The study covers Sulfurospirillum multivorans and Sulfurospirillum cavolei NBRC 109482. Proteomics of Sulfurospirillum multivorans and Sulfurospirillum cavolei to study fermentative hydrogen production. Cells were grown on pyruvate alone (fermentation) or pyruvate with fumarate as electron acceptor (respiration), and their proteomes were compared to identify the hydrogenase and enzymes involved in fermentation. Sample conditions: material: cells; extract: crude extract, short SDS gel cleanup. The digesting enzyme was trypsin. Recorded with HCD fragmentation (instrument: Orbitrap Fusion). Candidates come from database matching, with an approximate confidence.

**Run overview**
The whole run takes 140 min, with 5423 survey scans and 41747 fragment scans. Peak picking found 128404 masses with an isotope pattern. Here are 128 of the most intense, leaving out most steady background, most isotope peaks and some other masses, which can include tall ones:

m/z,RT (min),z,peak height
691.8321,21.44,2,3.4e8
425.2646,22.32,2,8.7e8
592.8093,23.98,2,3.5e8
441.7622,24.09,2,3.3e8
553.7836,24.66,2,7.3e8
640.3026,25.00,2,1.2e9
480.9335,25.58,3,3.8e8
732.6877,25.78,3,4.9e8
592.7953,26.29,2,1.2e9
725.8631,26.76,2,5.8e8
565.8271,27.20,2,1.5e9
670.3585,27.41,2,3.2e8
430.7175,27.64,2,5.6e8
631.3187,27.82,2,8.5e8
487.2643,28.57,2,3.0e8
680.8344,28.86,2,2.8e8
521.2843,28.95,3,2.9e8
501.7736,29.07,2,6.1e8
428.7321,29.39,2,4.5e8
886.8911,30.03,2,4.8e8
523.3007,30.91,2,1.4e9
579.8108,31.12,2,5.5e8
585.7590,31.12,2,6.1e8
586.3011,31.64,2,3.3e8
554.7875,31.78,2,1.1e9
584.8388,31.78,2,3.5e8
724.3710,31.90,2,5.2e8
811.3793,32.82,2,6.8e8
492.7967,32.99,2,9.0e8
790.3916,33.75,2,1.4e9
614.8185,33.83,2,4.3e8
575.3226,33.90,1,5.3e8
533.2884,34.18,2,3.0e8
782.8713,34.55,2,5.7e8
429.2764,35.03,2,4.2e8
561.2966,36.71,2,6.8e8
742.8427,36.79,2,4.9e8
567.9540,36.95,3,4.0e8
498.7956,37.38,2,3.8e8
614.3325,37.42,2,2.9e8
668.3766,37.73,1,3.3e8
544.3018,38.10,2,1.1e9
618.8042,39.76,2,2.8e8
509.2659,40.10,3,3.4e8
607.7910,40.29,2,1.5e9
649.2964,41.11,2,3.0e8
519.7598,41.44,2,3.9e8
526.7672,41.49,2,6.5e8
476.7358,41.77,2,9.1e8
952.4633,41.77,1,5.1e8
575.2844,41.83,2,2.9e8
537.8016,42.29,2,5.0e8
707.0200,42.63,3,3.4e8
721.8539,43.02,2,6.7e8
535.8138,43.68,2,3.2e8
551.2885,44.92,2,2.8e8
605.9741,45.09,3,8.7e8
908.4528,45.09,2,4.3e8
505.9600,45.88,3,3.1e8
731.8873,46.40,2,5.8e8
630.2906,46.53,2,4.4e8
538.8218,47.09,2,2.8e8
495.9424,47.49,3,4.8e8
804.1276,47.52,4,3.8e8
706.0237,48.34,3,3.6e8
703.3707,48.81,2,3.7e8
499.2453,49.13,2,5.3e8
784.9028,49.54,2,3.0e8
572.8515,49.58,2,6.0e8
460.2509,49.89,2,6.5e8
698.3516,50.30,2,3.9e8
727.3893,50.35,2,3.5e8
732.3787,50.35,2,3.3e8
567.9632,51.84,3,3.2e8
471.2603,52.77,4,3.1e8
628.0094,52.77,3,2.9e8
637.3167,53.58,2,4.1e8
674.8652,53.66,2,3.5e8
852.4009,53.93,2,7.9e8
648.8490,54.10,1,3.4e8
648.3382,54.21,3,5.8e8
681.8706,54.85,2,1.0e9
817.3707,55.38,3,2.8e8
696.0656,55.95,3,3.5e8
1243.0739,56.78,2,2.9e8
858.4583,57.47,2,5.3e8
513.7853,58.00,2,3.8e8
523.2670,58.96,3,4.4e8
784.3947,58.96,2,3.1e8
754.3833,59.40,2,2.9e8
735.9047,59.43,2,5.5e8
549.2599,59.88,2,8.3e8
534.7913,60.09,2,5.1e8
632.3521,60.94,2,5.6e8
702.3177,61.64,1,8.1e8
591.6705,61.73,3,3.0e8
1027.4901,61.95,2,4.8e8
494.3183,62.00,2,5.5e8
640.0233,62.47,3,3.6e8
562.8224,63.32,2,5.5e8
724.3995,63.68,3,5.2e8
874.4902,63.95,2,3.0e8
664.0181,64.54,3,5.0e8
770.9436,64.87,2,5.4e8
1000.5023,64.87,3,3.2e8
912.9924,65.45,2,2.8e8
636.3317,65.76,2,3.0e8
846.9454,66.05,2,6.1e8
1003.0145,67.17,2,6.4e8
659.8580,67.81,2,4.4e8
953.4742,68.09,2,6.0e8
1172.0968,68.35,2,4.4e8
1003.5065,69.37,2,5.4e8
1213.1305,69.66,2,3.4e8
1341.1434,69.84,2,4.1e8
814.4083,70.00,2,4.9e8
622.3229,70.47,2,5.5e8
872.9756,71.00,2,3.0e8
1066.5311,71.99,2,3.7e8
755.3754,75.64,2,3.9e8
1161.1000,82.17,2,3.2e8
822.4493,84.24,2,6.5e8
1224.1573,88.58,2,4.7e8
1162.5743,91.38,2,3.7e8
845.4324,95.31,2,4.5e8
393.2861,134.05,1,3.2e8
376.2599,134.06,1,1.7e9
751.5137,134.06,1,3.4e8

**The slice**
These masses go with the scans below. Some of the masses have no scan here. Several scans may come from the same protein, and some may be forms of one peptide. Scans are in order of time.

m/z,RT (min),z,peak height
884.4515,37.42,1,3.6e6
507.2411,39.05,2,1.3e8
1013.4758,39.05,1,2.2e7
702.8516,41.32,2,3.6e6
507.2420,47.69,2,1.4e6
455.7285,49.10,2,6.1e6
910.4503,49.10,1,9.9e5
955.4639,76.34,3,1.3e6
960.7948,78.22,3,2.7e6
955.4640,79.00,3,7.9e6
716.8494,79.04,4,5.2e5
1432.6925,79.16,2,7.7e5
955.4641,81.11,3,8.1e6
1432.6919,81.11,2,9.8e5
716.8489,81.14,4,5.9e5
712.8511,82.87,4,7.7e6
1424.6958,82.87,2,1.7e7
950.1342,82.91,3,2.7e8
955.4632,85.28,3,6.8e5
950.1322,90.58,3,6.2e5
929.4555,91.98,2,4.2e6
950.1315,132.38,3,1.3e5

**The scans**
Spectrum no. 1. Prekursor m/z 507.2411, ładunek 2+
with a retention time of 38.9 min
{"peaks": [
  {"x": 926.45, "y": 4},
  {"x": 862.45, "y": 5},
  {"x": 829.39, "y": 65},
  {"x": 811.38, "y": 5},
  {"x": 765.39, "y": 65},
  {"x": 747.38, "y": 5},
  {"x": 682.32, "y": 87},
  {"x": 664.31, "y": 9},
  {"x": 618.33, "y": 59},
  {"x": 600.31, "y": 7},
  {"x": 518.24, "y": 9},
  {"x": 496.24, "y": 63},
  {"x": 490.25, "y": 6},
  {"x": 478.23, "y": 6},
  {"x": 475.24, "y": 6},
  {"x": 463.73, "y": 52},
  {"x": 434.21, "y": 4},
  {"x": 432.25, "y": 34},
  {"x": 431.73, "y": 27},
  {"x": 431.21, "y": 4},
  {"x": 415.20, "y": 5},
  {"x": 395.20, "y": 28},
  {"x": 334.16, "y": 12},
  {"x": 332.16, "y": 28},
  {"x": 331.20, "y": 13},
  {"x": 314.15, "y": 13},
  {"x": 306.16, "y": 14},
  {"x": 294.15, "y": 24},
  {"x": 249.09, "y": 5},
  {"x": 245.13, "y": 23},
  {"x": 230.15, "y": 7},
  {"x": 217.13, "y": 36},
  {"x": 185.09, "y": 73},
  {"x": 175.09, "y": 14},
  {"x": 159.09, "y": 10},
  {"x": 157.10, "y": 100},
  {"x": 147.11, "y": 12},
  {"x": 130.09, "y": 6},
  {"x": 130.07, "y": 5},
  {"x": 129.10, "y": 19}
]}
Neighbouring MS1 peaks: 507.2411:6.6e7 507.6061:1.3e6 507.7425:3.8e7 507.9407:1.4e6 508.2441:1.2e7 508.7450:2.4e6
Interpreted peaks: 147.11 [y1 +K], 294.15 [y2 +M[Oxidation]], 395.20 [y3 +T], 496.24 [y4 +T], 682.32 [y5 +W], 829.39 [y6 +F], 415.20 [y6++], 926.45 [y7 +P], 463.73 [y7++], 185.09 [b2 +SP], 332.16 [b3 +F], 518.24 [b4 +W], 129.10 [y1-H2O], 130.09 [y1-NH3], 230.15 [y2-CH4SO], 331.20 [y3-CH4SO], 432.25 [y4-CH4SO], 478.23 [y4-H2O], 618.33 [y5-CH4SO], 664.31 [y5-H2O], 765.39 [y6-CH4SO], 811.38 [y6-H2O], 862.45 [y7-CH4SO], 431.73 [y7-CH4SO++], 314.15 [b3-H2O], 157.10 [a2], 490.25 [a4], 475.24 [precursor-CH4SO++], 217.13 [internal-PF-CO], 245.13 [internal-PF], 249.09 [internal-TM[Oxidation]], 306.16 [internal-FW-CO], 334.16 [internal-FW], 431.21 [internal-PFW], 159.09 [imm W]
Match: SPFWTTM[Oxidation]K, 0.99
Protein: Aldehyde oxidoreductase (SMUL_2101, A0AA86AMD8)

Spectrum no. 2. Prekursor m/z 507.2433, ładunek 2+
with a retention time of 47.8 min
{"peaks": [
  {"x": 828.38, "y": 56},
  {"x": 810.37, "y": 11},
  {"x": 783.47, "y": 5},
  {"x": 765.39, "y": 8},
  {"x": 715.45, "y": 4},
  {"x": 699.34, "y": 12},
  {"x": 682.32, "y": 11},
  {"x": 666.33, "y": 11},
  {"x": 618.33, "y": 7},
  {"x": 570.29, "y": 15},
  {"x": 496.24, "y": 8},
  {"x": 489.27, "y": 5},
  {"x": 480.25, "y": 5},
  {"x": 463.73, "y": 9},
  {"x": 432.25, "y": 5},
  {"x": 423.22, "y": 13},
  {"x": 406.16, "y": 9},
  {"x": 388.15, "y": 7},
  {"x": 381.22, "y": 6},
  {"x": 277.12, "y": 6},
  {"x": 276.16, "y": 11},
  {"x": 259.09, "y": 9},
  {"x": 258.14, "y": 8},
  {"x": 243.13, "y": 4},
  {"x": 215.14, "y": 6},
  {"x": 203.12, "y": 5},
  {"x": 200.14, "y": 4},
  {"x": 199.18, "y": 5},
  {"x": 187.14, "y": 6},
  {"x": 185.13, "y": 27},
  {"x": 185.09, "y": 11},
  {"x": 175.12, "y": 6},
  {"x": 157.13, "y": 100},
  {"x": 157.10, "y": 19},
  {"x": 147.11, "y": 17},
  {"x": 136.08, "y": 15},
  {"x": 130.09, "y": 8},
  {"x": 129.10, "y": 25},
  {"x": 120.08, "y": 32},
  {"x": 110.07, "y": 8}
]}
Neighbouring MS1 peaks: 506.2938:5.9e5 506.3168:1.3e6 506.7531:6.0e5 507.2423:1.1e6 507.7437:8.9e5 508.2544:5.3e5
The same precursor as scan 1, but 9 min later. The peaks in common include that scan's b2, y1, y4, y5 and y7++.
Interpreted peaks: 147.11 [y1 +K], 496.24 [y4 +TTM[Oxidation]], 682.32 [y5 +W], 463.73 [y7++ +PF], 185.09 [b2 +SP], 129.10 [y1-H2O], 130.09 [y1-NH3], 277.12 [y2-NH3], 432.25 [y4-CH4SO], 618.33 [y5-CH4SO], 765.39 [y6-CH4SO], 157.10 [a2], 120.08 [imm F]
Match: SPFWTTM[Oxidation]K, 0.99
Protein: Aldehyde oxidoreductase (SMUL_2101, A0AA86AMD8)

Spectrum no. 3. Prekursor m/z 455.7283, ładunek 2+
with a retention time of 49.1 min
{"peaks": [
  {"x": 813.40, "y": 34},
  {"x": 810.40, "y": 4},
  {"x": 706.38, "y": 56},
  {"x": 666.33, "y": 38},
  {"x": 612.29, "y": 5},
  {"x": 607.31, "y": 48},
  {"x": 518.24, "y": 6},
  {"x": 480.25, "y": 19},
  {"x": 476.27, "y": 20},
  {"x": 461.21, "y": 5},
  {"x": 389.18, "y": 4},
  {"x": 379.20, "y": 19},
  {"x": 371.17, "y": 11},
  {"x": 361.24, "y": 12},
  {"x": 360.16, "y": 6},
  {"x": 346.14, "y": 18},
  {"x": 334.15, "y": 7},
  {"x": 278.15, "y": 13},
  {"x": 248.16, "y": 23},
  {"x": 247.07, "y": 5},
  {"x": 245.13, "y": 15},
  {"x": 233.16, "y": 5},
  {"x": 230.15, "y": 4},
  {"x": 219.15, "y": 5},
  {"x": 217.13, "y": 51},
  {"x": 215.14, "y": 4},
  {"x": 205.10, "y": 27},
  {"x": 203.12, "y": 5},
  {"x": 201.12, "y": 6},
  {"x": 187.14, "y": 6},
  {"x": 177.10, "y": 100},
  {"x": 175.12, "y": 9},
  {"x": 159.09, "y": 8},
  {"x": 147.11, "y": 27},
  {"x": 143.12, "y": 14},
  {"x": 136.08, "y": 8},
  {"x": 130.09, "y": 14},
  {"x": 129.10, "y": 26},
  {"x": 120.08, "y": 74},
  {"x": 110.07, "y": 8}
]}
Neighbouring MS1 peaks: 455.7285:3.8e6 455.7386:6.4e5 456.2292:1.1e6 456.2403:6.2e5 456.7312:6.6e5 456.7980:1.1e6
Interpreted peaks: 147.11 [y1 +K], 278.15 [y2 +M], 379.20 [y3 +T], 480.25 [y4 +T], 666.33 [y5 +W], 813.40 [y6 +F], 245.13 [b2 +PF], 129.10 [y1-H2O], 130.09 [y1-NH3], 217.13 [a2], 334.15 [internal-FW], 371.17 [internal-WTT-H2O], 389.18 [internal-WTT], 120.08 [imm F], 159.09 [imm W]
Match: PFWTTMK, 0.99
Protein: Aldehyde oxidoreductase (SMUL_2101, A0AA86AMD8)

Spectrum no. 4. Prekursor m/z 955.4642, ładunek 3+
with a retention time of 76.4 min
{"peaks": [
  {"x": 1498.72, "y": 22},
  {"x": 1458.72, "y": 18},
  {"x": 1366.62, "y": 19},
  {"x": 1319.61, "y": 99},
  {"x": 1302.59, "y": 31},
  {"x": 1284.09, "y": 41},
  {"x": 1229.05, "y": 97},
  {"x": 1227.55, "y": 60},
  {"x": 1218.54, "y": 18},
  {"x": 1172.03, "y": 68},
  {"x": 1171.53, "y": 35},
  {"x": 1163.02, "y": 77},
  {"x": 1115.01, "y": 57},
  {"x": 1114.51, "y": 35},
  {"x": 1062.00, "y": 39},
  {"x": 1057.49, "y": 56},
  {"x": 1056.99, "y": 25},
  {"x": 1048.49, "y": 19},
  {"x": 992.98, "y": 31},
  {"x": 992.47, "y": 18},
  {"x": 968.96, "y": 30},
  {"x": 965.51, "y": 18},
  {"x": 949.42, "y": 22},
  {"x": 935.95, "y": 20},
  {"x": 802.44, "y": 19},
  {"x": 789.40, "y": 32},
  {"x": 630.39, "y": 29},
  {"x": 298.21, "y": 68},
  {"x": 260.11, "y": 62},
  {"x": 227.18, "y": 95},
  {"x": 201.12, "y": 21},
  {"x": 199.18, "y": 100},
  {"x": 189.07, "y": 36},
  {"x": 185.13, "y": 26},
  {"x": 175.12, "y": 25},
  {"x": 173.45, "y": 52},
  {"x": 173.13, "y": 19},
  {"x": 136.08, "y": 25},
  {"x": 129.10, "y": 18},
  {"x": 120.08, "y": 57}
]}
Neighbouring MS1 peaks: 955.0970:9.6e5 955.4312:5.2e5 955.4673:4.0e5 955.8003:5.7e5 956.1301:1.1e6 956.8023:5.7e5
Interpreted peaks: 175.12 [y1 +R], 630.39 [y5], 802.44 [y7 +GD], 1498.72 [y13], 968.96 [y17++], 1062.00 [y18++ +W], 1163.02 [y20++ +SD], 1227.55 [y21++ +E], 1284.09 [y22++ +L], 1319.61 [y23++ +A], 227.18 [b2 +IL], 298.21 [b3 +A], 1218.54 [y21-H2O++], 199.18 [a2], 185.13 [internal-LA], 120.08 [imm F], 136.08 [imm Y]
Match: ILALESDWSVDHGP[Oxidation]YSEFGDLLTQR, 0.15; alternatively ILALESDWSVDH[Oxidation]GPYSEFGDLLTQR, 0.10
Same sequence; the site is what is uncertain.
Protein: Aldehyde oxidoreductase (SMUL_2101, A0AA86AMD8), if the peptide is right

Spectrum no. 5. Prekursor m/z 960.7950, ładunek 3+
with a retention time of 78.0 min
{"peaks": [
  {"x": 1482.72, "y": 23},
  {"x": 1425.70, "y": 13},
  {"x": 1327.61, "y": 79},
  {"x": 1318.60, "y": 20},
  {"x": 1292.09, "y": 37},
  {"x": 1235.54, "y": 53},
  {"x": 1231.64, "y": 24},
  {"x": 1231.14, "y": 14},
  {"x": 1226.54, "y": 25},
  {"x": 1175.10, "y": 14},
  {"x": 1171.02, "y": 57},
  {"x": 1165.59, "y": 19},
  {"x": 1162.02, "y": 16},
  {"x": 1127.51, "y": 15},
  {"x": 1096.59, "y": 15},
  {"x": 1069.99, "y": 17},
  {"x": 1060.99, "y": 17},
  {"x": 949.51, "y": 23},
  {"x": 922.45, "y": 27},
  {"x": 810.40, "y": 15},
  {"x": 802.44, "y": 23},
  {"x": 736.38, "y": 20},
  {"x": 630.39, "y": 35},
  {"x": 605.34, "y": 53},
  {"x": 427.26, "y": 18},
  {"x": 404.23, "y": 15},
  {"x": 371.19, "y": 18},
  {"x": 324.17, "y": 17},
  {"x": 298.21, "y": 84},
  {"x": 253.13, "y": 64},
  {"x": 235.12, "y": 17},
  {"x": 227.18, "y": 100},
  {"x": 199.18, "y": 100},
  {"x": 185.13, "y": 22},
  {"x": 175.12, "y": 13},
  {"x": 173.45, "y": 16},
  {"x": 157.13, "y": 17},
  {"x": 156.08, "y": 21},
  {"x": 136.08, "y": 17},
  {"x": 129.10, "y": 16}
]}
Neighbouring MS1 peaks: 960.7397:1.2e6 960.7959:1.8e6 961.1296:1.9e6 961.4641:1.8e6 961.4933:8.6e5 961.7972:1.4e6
Interpreted peaks: 175.12 [y1 +R], 404.23 [y3 +TQ], 630.39 [y5 +LL], 802.44 [y7 +GD], 949.51 [y8 +F], 1165.59 [y10 +SE], 1425.70 [y12 +PY], 1482.72 [y13 +G], 810.40 [y14++ +H], 1069.99 [y18++], 1127.51 [y19++ +D], 1171.02 [y20++ +S], 1235.54 [y21++ +E], 1292.09 [y22++ +L], 1327.61 [y23++ +A], 227.18 [b2 +IL], 298.21 [b3 +A], 1060.99 [y18-H2O++], 1162.02 [y20-H2O++], 1226.54 [y21-H2O++], 1318.60 [y23-H2O++], 199.18 [a2], 157.13 [internal-LA-CO], 185.13 [internal-LA], 427.26 [internal-LALE], 136.08 [imm Y]
Match: ILALESDW[Dioxidation]SVDHGPYSEFGDLLTQR, 0.85
Protein: Aldehyde oxidoreductase (SMUL_2101, A0AA86AMD8)

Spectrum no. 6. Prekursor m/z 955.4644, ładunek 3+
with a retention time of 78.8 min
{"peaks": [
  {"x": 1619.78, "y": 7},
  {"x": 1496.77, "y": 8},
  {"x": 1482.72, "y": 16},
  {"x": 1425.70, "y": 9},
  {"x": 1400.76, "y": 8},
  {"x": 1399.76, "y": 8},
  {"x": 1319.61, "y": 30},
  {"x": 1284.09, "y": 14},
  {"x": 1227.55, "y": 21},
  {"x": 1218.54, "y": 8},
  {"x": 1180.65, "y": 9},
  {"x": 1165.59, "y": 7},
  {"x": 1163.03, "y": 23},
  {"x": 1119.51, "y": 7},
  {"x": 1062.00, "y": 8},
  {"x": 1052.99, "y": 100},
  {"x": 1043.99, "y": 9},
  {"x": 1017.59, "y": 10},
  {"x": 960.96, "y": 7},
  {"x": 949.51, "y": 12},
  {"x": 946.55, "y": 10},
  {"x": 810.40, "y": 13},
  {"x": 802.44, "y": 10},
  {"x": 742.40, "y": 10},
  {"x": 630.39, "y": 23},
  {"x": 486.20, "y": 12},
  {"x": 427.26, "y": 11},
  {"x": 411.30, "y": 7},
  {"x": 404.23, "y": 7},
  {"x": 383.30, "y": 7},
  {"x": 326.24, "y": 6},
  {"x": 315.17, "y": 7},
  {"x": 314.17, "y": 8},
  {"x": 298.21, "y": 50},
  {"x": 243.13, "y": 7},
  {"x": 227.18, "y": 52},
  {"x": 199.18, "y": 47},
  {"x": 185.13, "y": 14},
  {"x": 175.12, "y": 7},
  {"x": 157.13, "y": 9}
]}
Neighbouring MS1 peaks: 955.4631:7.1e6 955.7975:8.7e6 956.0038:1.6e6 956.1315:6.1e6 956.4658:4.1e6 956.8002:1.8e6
Compared with scan 5, the neutral mass is about 15.99 Da lighter. Recurring here: that scan's y3, y5, y7, y8, y10, y12, y13 and y14++. Shifted by that mass, divided by the ion's charge: scan 5's y18++ to 1062.00, y19++ to 1119.51, y20++ to 1163.03, y21++ to 1227.55, y22++ to 1284.09.
Interpreted peaks: 175.12 [y1 +R], 404.23 [y3 +TQ], 630.39 [y5 +LL], 802.44 [y7 +GD], 949.51 [y8 +F], 1165.59 [y10 +SE], 1425.70 [y12 +PY], 1482.72 [y13 +G], 1619.78 [y14 +H], 810.40 [y14++], 960.96 [y17++ +SVD], 1062.00 [y18++ +W[Oxidation]], 1119.51 [y19++ +D], 1163.03 [y20++ +S], 1227.55 [y21++ +E], 1284.09 [y22++ +L], 1319.61 [y23++ +A], 227.18 [b2 +IL], 298.21 [b3 +A], 411.30 [b4 +L], 742.40 [b7 +ESD], 1052.99 [y18-H2O++], 1218.54 [y21-H2O++], 199.18 [a2], 383.30 [a4], 157.13 [internal-LA-CO], 185.13 [internal-LA], 243.13 [internal-LE], 314.17 [internal-ALE], 427.26 [internal-LALE]
Match: ILALESDW[Oxidation]SVDHGPYSEFGDLLTQR, 0.90
Protein: Aldehyde oxidoreductase (SMUL_2101, A0AA86AMD8)

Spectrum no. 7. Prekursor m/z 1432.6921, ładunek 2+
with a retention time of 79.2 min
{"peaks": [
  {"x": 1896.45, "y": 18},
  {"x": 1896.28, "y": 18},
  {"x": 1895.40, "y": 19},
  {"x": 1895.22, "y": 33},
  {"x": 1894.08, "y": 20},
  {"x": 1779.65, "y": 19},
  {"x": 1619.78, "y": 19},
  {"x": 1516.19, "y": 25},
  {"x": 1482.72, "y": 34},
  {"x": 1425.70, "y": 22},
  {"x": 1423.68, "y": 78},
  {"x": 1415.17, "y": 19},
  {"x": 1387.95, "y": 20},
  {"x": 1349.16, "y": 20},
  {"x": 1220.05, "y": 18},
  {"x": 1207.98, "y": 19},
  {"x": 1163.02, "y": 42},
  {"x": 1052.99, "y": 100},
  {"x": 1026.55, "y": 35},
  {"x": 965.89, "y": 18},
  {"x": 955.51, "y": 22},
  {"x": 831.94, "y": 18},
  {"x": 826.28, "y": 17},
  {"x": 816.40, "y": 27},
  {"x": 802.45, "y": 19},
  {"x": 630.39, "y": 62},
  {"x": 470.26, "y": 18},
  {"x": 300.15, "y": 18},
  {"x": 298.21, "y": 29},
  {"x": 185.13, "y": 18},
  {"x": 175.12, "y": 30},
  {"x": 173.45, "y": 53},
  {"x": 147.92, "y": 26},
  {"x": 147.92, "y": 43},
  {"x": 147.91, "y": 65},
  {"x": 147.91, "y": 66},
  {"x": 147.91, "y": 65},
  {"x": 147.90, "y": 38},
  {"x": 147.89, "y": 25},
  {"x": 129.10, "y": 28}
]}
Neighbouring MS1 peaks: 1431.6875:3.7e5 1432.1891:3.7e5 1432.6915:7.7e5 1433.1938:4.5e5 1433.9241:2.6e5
Interpreted peaks: 175.12 [y1 +R], 630.39 [y5], 802.45 [y7 +GD], 1425.70 [y12], 1482.72 [y13 +G], 1619.78 [y14 +H], 1163.02 [y20++], 298.21 [b3 +ILA], 1052.99 [y18-H2O++], 1423.68 [precursor-H2O++]
Match: ILALESDW[Oxidation]SVDHGPYSEFGDLLTQR, 0.35
Protein: Aldehyde oxidoreductase (SMUL_2101, A0AA86AMD8), if the peptide is right

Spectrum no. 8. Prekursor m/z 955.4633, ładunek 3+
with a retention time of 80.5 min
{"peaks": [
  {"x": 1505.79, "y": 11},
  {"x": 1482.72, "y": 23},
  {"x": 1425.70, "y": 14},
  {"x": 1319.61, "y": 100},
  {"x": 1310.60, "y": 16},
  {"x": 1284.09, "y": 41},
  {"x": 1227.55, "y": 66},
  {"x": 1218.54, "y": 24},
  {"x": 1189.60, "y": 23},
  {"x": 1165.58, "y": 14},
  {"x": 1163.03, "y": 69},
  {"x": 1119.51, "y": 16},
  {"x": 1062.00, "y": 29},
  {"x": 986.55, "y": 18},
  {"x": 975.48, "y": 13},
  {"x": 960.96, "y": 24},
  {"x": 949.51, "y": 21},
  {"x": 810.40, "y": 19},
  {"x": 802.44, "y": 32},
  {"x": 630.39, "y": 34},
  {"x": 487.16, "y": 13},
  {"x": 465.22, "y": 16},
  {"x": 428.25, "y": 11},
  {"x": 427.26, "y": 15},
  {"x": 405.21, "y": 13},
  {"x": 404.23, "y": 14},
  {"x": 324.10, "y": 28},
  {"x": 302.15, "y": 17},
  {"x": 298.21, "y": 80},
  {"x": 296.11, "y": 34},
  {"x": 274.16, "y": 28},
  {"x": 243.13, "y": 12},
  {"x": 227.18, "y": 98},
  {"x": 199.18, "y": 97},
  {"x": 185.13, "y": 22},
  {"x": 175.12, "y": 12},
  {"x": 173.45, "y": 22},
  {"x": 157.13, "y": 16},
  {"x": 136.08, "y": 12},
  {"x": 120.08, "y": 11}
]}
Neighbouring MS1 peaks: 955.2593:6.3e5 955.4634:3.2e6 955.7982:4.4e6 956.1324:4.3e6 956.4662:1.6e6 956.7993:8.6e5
Same precursor as scan 6, but 2 min later. Recurring here: scan 6's y14++, y17++, y18++, y19++, y20++, y21++, y22++ and y23++.
Interpreted peaks: 175.12 [y1 +R], 404.23 [y3 +TQ], 630.39 [y5 +LL], 802.44 [y7 +GD], 949.51 [y8 +F], 1165.58 [y10 +SE], 1425.70 [y12 +PY], 1482.72 [y13 +G], 810.40 [y14++ +H], 960.96 [y17++ +SVD], 1062.00 [y18++ +W[Oxidation]], 1119.51 [y19++ +D], 1163.03 [y20++ +S], 1227.55 [y21++ +E], 1284.09 [y22++ +L], 1319.61 [y23++ +A], 227.18 [b2 +IL], 298.21 [b3 +A], 1218.54 [y21-H2O++], 1310.60 [y23-H2O++], 199.18 [a2], 157.13 [internal-LA-CO], 185.13 [internal-LA], 243.13 [internal-LE], 427.26 [internal-LALE], 120.08 [imm F], 136.08 [imm Y]
Match: ILALESDW[Oxidation]SVDHGPYSEFGDLLTQR, 0.90
Protein: Aldehyde oxidoreductase (SMUL_2101, A0AA86AMD8)

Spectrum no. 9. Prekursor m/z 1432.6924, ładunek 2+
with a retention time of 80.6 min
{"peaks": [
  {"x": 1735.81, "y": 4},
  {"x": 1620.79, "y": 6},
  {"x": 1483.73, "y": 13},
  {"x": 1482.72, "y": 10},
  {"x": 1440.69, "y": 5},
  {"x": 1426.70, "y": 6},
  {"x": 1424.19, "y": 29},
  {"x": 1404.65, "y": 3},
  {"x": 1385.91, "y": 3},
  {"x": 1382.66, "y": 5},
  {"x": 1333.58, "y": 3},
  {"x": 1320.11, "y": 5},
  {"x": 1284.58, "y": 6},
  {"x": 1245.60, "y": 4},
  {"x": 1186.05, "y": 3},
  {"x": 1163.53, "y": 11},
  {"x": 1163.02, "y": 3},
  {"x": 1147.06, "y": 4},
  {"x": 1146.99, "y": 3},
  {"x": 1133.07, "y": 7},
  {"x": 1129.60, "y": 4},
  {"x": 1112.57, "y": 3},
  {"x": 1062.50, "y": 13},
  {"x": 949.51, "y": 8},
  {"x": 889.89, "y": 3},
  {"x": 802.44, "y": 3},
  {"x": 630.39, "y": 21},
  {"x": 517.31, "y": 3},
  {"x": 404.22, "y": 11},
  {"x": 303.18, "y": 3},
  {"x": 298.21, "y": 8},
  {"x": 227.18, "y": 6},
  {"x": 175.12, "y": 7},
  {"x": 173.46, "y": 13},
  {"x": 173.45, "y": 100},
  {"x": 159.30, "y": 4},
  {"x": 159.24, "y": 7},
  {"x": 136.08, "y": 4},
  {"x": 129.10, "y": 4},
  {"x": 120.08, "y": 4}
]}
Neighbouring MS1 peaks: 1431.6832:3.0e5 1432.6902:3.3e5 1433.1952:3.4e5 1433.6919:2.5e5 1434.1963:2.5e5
Same neutral mass as scan 6, in a different charge state, but 2 min later. The peaks in common include scan 6's b3, y1, y3, y5, y7, y8, y13 and y20++.
Interpreted peaks: 175.12 [y1 +R], 303.18 [y2 +Q], 404.22 [y3 +T], 517.31 [y4 +L], 630.39 [y5 +L], 802.44 [y7 +GD], 949.51 [y8 +F], 1482.72 [y13], 1163.02 [y20++], 227.18 [b2 +IL], 298.21 [b3 +A], 1245.60 [b11], 1382.66 [b12 +H], 1112.57 [b10-H2O], 1424.19 [precursor-NH3++], 120.08 [imm F], 136.08 [imm Y], 1483.73 [y13 isotope]
Match: ILALESDW[Oxidation]SVDHGPYSEFGDLLTQR, 0.65
Protein: Aldehyde oxidoreductase (SMUL_2101, A0AA86AMD8), if the peptide is right

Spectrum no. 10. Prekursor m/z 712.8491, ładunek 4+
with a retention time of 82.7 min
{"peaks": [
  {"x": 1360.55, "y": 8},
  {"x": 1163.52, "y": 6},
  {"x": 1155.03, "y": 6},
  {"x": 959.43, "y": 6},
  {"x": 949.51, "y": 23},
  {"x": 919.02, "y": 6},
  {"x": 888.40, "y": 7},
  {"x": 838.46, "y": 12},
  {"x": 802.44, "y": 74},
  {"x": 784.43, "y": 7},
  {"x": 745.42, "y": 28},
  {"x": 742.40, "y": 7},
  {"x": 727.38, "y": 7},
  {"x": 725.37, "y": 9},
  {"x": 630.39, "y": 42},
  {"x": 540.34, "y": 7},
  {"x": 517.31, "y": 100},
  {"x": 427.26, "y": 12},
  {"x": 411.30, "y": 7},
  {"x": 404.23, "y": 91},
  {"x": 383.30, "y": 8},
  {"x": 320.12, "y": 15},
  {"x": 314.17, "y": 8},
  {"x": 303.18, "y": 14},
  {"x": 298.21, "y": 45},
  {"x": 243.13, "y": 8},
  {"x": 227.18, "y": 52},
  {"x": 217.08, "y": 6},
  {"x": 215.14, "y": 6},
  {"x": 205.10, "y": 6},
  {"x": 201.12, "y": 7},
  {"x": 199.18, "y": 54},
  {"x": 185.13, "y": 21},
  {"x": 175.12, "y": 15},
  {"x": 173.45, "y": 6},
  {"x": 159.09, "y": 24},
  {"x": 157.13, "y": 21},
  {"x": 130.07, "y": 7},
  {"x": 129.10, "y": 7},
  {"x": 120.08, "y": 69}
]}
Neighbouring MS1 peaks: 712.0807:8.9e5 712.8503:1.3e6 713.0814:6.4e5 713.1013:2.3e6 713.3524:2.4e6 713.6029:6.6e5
Against scan 8, this peptide measures about 16.00 Da lighter. Shared peaks include that scan's b2, b3, y1, y3, y5, y7 and y8. Moved by the same mass, divided by the ion's charge: scan 8's y20++ to 1155.03.
Interpreted peaks: 175.12 [y1 +R], 303.18 [y2 +Q], 404.23 [y3 +T], 517.31 [y4 +L], 630.39 [y5 +L], 745.42 [y6 +D], 802.44 [y7 +G], 949.51 [y8 +F], 1155.03 [y20++], 227.18 [b2 +IL], 298.21 [b3 +A], 411.30 [b4 +L], 540.34 [b5 +E], 742.40 [b7 +SD], 784.43 [y7-H2O], 199.18 [a2], 383.30 [a4], 157.13 [internal-LA-CO], 185.13 [internal-LA], 205.10 [internal-FG], 215.14 [internal-LT], 217.08 [internal-ES], 243.13 [internal-LE], 314.17 [internal-ALE], 320.12 [internal-FGD], 427.26 [internal-LALE], 120.08 [imm F], 159.09 [imm W]
Match: ILALESDWSVDHGPYSEFGDLLTQR, 0.99
Protein: Aldehyde oxidoreductase (SMUL_2101, A0AA86AMD8)

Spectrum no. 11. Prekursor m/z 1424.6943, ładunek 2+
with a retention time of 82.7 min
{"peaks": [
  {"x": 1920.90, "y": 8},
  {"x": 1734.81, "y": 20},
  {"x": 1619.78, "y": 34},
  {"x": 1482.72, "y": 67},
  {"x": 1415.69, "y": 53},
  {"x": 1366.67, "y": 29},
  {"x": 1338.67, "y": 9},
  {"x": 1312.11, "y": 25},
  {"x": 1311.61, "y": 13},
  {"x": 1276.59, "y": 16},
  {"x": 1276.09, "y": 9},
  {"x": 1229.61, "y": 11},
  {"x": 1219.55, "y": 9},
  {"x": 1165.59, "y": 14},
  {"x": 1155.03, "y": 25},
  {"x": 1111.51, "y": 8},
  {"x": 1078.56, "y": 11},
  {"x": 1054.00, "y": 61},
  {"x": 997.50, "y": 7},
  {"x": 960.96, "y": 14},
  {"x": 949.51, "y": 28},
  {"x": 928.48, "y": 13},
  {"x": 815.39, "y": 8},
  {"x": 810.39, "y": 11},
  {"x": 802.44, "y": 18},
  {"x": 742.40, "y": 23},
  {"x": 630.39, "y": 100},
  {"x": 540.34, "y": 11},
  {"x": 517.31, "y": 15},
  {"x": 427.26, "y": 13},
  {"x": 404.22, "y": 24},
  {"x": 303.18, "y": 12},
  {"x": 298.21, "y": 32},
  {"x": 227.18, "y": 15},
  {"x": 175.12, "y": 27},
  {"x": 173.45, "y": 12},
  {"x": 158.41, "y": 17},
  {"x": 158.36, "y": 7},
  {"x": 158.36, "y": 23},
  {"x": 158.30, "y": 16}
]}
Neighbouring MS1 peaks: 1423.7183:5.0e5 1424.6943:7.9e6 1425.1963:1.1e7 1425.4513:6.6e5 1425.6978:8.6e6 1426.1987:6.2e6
The same neutral mass as scan 10, in a different charge state and at about the same time. Recurring here: scan 10's y1, y2, y3, y4, y5, y7, y8 and y20++.
Interpreted peaks: 175.12 [y1 +R], 303.18 [y2 +Q], 404.22 [y3 +T], 517.31 [y4 +L], 630.39 [y5 +L], 802.44 [y7 +GD], 949.51 [y8 +F], 1078.56 [y9 +E], 1165.59 [y10 +S], 1482.72 [y13 +GPY], 1619.78 [y14 +H], 810.39 [y14++], 1734.81 [y15 +D], 1920.90 [y17 +SV], 960.96 [y17++], 1054.00 [y18++ +W], 1111.51 [y19++ +D], 1155.03 [y20++ +S], 1219.55 [y21++ +E], 1276.09 [y22++ +L], 1311.61 [y23++ +A], 227.18 [b2 +IL], 298.21 [b3 +A], 540.34 [b5 +LE], 742.40 [b7 +SD], 928.48 [b8 +W], 1229.61 [b11 +SVD], 1366.67 [b12 +H], 997.50 [b9-H2O], 1338.67 [a12], 1415.69 [precursor-H2O++], 427.26 [internal-LALE], 1276.59 [y22++ isotope], 1312.11 [y23++ isotope]
Match: ILALESDWSVDHGPYSEFGDLLTQR, 0.99
Protein: Aldehyde oxidoreductase (SMUL_2101, A0AA86AMD8)

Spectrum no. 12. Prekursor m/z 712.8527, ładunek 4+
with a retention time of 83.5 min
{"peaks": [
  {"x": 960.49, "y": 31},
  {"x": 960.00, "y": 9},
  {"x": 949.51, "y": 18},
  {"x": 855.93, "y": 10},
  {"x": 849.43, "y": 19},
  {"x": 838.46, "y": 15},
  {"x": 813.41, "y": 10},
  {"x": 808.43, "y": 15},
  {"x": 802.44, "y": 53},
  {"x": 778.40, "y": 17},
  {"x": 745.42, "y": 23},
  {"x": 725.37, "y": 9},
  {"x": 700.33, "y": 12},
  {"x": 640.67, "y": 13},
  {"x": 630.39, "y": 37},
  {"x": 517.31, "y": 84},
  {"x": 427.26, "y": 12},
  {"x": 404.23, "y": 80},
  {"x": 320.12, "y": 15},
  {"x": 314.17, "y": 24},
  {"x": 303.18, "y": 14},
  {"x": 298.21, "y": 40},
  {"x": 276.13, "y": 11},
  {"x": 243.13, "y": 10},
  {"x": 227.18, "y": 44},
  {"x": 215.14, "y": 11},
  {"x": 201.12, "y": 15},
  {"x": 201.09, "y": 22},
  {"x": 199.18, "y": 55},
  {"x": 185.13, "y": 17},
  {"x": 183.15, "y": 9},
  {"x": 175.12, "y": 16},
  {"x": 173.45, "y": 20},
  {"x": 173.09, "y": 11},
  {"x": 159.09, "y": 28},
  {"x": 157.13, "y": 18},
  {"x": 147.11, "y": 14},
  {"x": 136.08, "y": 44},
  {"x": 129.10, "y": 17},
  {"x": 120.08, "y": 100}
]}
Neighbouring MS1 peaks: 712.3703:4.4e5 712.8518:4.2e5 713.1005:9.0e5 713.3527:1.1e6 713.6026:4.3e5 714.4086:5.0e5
Same neutral mass as scan 11, at another charge. Shared peaks include scan 11's b3, y1, y2, y3, y4, y5, y7 and y8.
Interpreted peaks: 175.12 [y1 +R], 303.18 [y2 +Q], 404.23 [y3 +T], 517.31 [y4 +L], 630.39 [y5 +L], 745.42 [y6 +D], 802.44 [y7 +G], 949.51 [y8 +F], 227.18 [b2 +IL], 298.21 [b3 +A], 199.18 [a2], 157.13 [internal-LA-CO], 185.13 [internal-LA], 215.14 [internal-LT], 243.13 [internal-LE], 314.17 [internal-ALE], 320.12 [internal-FGD], 427.26 [internal-LALE], 120.08 [imm F], 136.08 [imm Y], 159.09 [imm W]
Match: ILALESDWSVDHGPYSEFGDLLTQR, 0.90
Protein: Aldehyde oxidoreductase (SMUL_2101, A0AA86AMD8)

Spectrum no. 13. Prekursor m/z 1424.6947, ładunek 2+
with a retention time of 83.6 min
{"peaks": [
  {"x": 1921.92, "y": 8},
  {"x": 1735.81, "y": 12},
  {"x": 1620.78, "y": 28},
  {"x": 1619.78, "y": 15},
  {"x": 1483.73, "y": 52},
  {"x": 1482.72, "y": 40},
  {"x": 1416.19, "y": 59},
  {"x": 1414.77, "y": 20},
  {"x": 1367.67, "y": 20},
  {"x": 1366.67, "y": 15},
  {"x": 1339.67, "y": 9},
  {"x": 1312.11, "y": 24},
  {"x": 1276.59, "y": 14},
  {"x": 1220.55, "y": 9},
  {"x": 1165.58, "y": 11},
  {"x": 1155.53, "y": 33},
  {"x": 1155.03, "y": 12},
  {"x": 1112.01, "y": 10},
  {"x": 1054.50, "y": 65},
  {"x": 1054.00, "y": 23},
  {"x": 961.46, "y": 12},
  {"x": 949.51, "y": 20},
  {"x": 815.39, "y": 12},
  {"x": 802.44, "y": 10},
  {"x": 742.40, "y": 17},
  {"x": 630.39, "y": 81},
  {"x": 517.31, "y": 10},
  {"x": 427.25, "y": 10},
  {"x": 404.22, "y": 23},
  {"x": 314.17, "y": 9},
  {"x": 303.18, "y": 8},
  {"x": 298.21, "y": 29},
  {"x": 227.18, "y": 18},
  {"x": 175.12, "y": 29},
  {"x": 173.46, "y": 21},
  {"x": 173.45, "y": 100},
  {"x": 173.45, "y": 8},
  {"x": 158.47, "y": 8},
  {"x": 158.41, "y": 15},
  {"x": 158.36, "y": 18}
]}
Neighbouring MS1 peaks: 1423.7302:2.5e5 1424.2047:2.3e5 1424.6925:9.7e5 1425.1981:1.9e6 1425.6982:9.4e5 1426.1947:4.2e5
The same precursor as scan 11. Shared peaks include that scan's y5, y7, y8, y10, y13, y14, y18++ and y20++.
Interpreted peaks: 175.12 [y1 +R], 303.18 [y2 +Q], 404.22 [y3 +T], 517.31 [y4 +L], 630.39 [y5 +L], 802.44 [y7 +GD], 949.51 [y8 +F], 1165.58 [y10 +SE], 1482.72 [y13 +GPY], 1619.78 [y14 +H], 1054.00 [y18++], 1155.03 [y20++ +SD], 227.18 [b2 +IL], 298.21 [b3 +A], 742.40 [b7], 1366.67 [b12], 1416.19 [precursor-NH3++], 314.17 [internal-ALE], 427.25 [internal-LALE], 1367.67 [b12 isotope], 1483.73 [y13 isotope], 1620.78 [y14 isotope]
Match: ILALESDWSVDHGPYSEFGDLLTQR, 0.98
Protein: Aldehyde oxidoreductase (SMUL_2101, A0AA86AMD8)

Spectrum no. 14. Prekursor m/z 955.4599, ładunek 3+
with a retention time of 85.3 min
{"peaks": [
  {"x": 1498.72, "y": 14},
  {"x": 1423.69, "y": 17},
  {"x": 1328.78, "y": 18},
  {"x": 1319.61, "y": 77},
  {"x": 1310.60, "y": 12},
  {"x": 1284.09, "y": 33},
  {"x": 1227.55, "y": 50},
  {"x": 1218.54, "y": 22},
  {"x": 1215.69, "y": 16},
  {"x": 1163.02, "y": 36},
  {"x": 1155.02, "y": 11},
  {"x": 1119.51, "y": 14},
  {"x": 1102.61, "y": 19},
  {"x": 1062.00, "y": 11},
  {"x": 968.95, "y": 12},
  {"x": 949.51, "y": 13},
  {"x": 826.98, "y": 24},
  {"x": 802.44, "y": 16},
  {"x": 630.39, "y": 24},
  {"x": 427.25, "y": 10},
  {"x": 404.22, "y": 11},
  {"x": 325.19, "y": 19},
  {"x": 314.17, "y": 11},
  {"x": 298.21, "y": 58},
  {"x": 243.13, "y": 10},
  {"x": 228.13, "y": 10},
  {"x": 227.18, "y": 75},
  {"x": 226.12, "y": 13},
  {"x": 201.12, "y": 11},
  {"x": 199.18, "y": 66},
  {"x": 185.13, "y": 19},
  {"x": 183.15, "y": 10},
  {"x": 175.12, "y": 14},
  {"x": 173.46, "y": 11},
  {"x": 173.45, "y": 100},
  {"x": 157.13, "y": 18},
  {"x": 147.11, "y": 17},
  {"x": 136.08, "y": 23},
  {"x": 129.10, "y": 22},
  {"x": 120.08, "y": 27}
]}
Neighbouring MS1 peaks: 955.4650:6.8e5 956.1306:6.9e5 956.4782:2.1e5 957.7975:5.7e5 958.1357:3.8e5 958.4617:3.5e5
The same precursor as scan 8, but 5 min later. A modification may sit on another residue here, which would move the fragments between the two sites. Shared peaks include that scan's y7, y8, y18++, y19++, y20++, y21++, y22++ and y23++.
Interpreted peaks: 175.12 [y1 +R], 404.22 [y3 +TQ], 630.39 [y5 +LL], 802.44 [y7 +GD], 949.51 [y8 +F], 1498.72 [y13], 968.95 [y17++], 1062.00 [y18++ +W], 1119.51 [y19++ +D], 1163.02 [y20++ +S], 1227.55 [y21++ +E], 1284.09 [y22++ +L], 1319.61 [y23++ +A], 227.18 [b2 +IL], 298.21 [b3 +A], 1423.69 [b13], 1218.54 [y21-H2O++], 1310.60 [y23-H2O++], 199.18 [a2], 157.13 [internal-LA-CO], 185.13 [internal-LA], 243.13 [internal-LE], 314.17 [internal-ALE], 427.25 [internal-LALE], 120.08 [imm F], 136.08 [imm Y]
Match: ILALESDWSVDHGP[Oxidation]YSEFGDLLTQR, 0.65; alternatively ILALESDWSVDH[Oxidation]GPYSEFGDLLTQR, 0.05
Same sequence; the site is what is uncertain.
Protein: Aldehyde oxidoreductase (SMUL_2101, A0AA86AMD8), if the peptide is right

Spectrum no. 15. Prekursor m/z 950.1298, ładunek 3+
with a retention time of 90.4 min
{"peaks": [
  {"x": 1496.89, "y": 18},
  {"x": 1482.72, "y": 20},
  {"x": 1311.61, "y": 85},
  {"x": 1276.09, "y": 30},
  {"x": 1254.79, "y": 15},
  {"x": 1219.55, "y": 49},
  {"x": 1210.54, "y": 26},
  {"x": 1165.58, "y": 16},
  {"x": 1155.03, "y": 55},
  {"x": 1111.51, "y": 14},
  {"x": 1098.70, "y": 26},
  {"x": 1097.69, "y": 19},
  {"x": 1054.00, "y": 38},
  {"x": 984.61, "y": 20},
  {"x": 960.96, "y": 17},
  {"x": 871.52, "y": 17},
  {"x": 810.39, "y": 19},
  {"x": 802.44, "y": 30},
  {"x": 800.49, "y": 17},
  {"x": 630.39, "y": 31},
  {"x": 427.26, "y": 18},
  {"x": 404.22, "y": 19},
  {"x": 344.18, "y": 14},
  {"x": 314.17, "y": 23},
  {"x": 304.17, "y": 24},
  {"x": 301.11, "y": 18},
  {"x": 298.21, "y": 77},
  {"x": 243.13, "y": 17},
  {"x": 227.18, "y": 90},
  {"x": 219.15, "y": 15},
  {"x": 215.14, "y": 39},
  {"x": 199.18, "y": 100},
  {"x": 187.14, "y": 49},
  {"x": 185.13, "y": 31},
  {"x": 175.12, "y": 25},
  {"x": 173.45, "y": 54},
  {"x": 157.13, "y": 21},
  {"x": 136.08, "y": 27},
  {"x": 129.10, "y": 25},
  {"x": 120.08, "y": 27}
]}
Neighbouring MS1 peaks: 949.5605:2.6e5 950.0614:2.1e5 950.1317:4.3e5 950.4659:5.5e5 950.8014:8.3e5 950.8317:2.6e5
Same neutral mass as scan 10, in a different charge state, but 8 min later. Recurring here: scan 10's b2, b3, y1, y3, y5, y7 and y20++.
Interpreted peaks: 175.12 [y1 +R], 404.22 [y3 +TQ], 630.39 [y5 +LL], 802.44 [y7 +GD], 1165.58 [y10 +SEF], 1482.72 [y13 +GPY], 810.39 [y14++ +H], 960.96 [y17++ +SVD], 1054.00 [y18++ +W], 1111.51 [y19++ +D], 1155.03 [y20++ +S], 1219.55 [y21++ +E], 1276.09 [y22++ +L], 1311.61 [y23++ +A], 227.18 [b2 +IL], 298.21 [b3 +A], 1210.54 [y21-H2O++], 199.18 [a2], 157.13 [internal-LA-CO], 185.13 [internal-LA], 187.14 [internal-LT-CO], 215.14 [internal-LT], 243.13 [internal-LE], 314.17 [internal-ALE], 427.26 [internal-LALE], 120.08 [imm F], 136.08 [imm Y]
Match: ILALESDWSVDHGPYSEFGDLLTQR, 0.99
Protein: Aldehyde oxidoreductase (SMUL_2101, A0AA86AMD8)

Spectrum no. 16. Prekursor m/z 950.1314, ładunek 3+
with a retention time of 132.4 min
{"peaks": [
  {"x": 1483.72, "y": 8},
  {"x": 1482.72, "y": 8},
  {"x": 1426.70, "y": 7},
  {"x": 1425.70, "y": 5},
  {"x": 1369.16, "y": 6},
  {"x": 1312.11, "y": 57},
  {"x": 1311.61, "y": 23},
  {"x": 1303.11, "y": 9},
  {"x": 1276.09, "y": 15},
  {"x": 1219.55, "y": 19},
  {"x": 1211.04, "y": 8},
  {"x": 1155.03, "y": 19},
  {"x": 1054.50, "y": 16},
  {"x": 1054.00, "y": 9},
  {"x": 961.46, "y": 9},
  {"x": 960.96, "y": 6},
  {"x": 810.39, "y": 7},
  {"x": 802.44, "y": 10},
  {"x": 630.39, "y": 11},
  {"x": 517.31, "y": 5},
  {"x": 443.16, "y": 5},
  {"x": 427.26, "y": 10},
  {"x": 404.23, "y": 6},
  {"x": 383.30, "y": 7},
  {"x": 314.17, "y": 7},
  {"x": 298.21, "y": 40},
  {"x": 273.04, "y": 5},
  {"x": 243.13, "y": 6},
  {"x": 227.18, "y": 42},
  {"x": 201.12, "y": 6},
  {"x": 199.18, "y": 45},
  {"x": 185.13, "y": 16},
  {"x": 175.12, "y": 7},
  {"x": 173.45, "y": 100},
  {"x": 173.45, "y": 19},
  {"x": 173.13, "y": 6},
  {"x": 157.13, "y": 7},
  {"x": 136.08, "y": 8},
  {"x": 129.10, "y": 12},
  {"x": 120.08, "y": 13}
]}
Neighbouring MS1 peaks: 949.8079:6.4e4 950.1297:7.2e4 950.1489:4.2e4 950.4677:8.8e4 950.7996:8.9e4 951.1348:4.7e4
Same neutral mass as scan 11, at another charge, but 50 min later. Recurring here: scan 11's y13, y14++, y17++, y18++, y20++, y21++, y22++ and y23++.
Interpreted peaks: 175.12 [y1 +R], 404.23 [y3 +TQ], 517.31 [y4 +L], 630.39 [y5 +L], 802.44 [y7 +GD], 1425.70 [y12], 1482.72 [y13 +G], 810.39 [y14++ +H], 960.96 [y17++ +SVD], 1054.00 [y18++ +W], 1155.03 [y20++ +SD], 1219.55 [y21++ +E], 1276.09 [y22++ +L], 1311.61 [y23++ +A], 227.18 [b2 +IL], 298.21 [b3 +A], 1211.04 [y21-NH3++], 1303.11 [y23-NH3++], 199.18 [a2], 157.13 [internal-LA-CO], 185.13 [internal-LA], 243.13 [internal-LE], 314.17 [internal-ALE], 427.26 [internal-LALE], 120.08 [imm F], 136.08 [imm Y], 961.46 [y17++ isotope], 1054.50 [y18++ isotope], 1312.11 [y23++ isotope], 1426.70 [y12 isotope], 1483.72 [y13 isotope]
Match: ILALESDWSVDHGPYSEFGDLLTQR, 0.99
Protein: Aldehyde oxidoreductase (SMUL_2101, A0AA86AMD8)

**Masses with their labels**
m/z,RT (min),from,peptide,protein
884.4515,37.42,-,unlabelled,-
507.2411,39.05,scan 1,SPFWTTM[Oxidation]K,Aldehyde oxidoreductase (A0AA86AMD8)
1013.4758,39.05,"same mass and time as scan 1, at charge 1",SPFWTTM[Oxidation]K,Aldehyde oxidoreductase (A0AA86AMD8)
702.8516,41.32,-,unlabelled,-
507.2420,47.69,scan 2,SPFWTTM[Oxidation]K,Aldehyde oxidoreductase (A0AA86AMD8)
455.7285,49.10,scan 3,PFWTTMK,Aldehyde oxidoreductase (A0AA86AMD8)
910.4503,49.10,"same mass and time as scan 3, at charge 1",PFWTTMK,Aldehyde oxidoreductase (A0AA86AMD8)
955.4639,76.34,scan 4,ILALESDWSVDHGP[Oxidation]YSEFGDLLTQR (only a guess),"Aldehyde oxidoreductase (A0AA86AMD8), if the peptide is right"
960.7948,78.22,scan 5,ILALESDW[Dioxidation]SVDHGPYSEFGDLLTQR,Aldehyde oxidoreductase (A0AA86AMD8)
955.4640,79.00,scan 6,ILALESDW[Oxidation]SVDHGPYSEFGDLLTQR,Aldehyde oxidoreductase (A0AA86AMD8)
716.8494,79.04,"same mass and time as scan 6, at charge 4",ILALESDW[Oxidation]SVDHGPYSEFGDLLTQR,Aldehyde oxidoreductase (A0AA86AMD8)
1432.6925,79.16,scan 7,ILALESDW[Oxidation]SVDHGPYSEFGDLLTQR (only a guess),"Aldehyde oxidoreductase (A0AA86AMD8), if the peptide is right"
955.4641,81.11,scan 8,ILALESDW[Oxidation]SVDHGPYSEFGDLLTQR,Aldehyde oxidoreductase (A0AA86AMD8)
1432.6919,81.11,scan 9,ILALESDW[Oxidation]SVDHGPYSEFGDLLTQR (uncertain),"Aldehyde oxidoreductase (A0AA86AMD8), if the peptide is right"
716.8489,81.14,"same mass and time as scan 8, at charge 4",ILALESDW[Oxidation]SVDHGPYSEFGDLLTQR,Aldehyde oxidoreductase (A0AA86AMD8)
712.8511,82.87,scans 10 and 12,ILALESDWSVDHGPYSEFGDLLTQR,Aldehyde oxidoreductase (A0AA86AMD8)
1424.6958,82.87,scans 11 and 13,ILALESDWSVDHGPYSEFGDLLTQR,Aldehyde oxidoreductase (A0AA86AMD8)
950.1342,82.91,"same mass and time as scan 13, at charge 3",ILALESDWSVDHGPYSEFGDLLTQR,Aldehyde oxidoreductase (A0AA86AMD8)
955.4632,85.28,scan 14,ILALESDWSVDHGP[Oxidation]YSEFGDLLTQR (uncertain),"Aldehyde oxidoreductase (A0AA86AMD8), if the peptide is right"
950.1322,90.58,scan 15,ILALESDWSVDHGPYSEFGDLLTQR,Aldehyde oxidoreductase (A0AA86AMD8)
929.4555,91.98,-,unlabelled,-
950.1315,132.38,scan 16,ILALESDWSVDHGPYSEFGDLLTQR,Aldehyde oxidoreductase (A0AA86AMD8)

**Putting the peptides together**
- Scans 1, 2, 3, 5, 6, 8, 10, 11, 12, 13, 15 and 16: 3 peptides of Aldehyde oxidoreductase (SMUL_2101, A0AA86AMD8). These scans cover residues 460-467 and 476-500 of its 906 residues. Scans 4, 7, 9 and 14 may belong here too.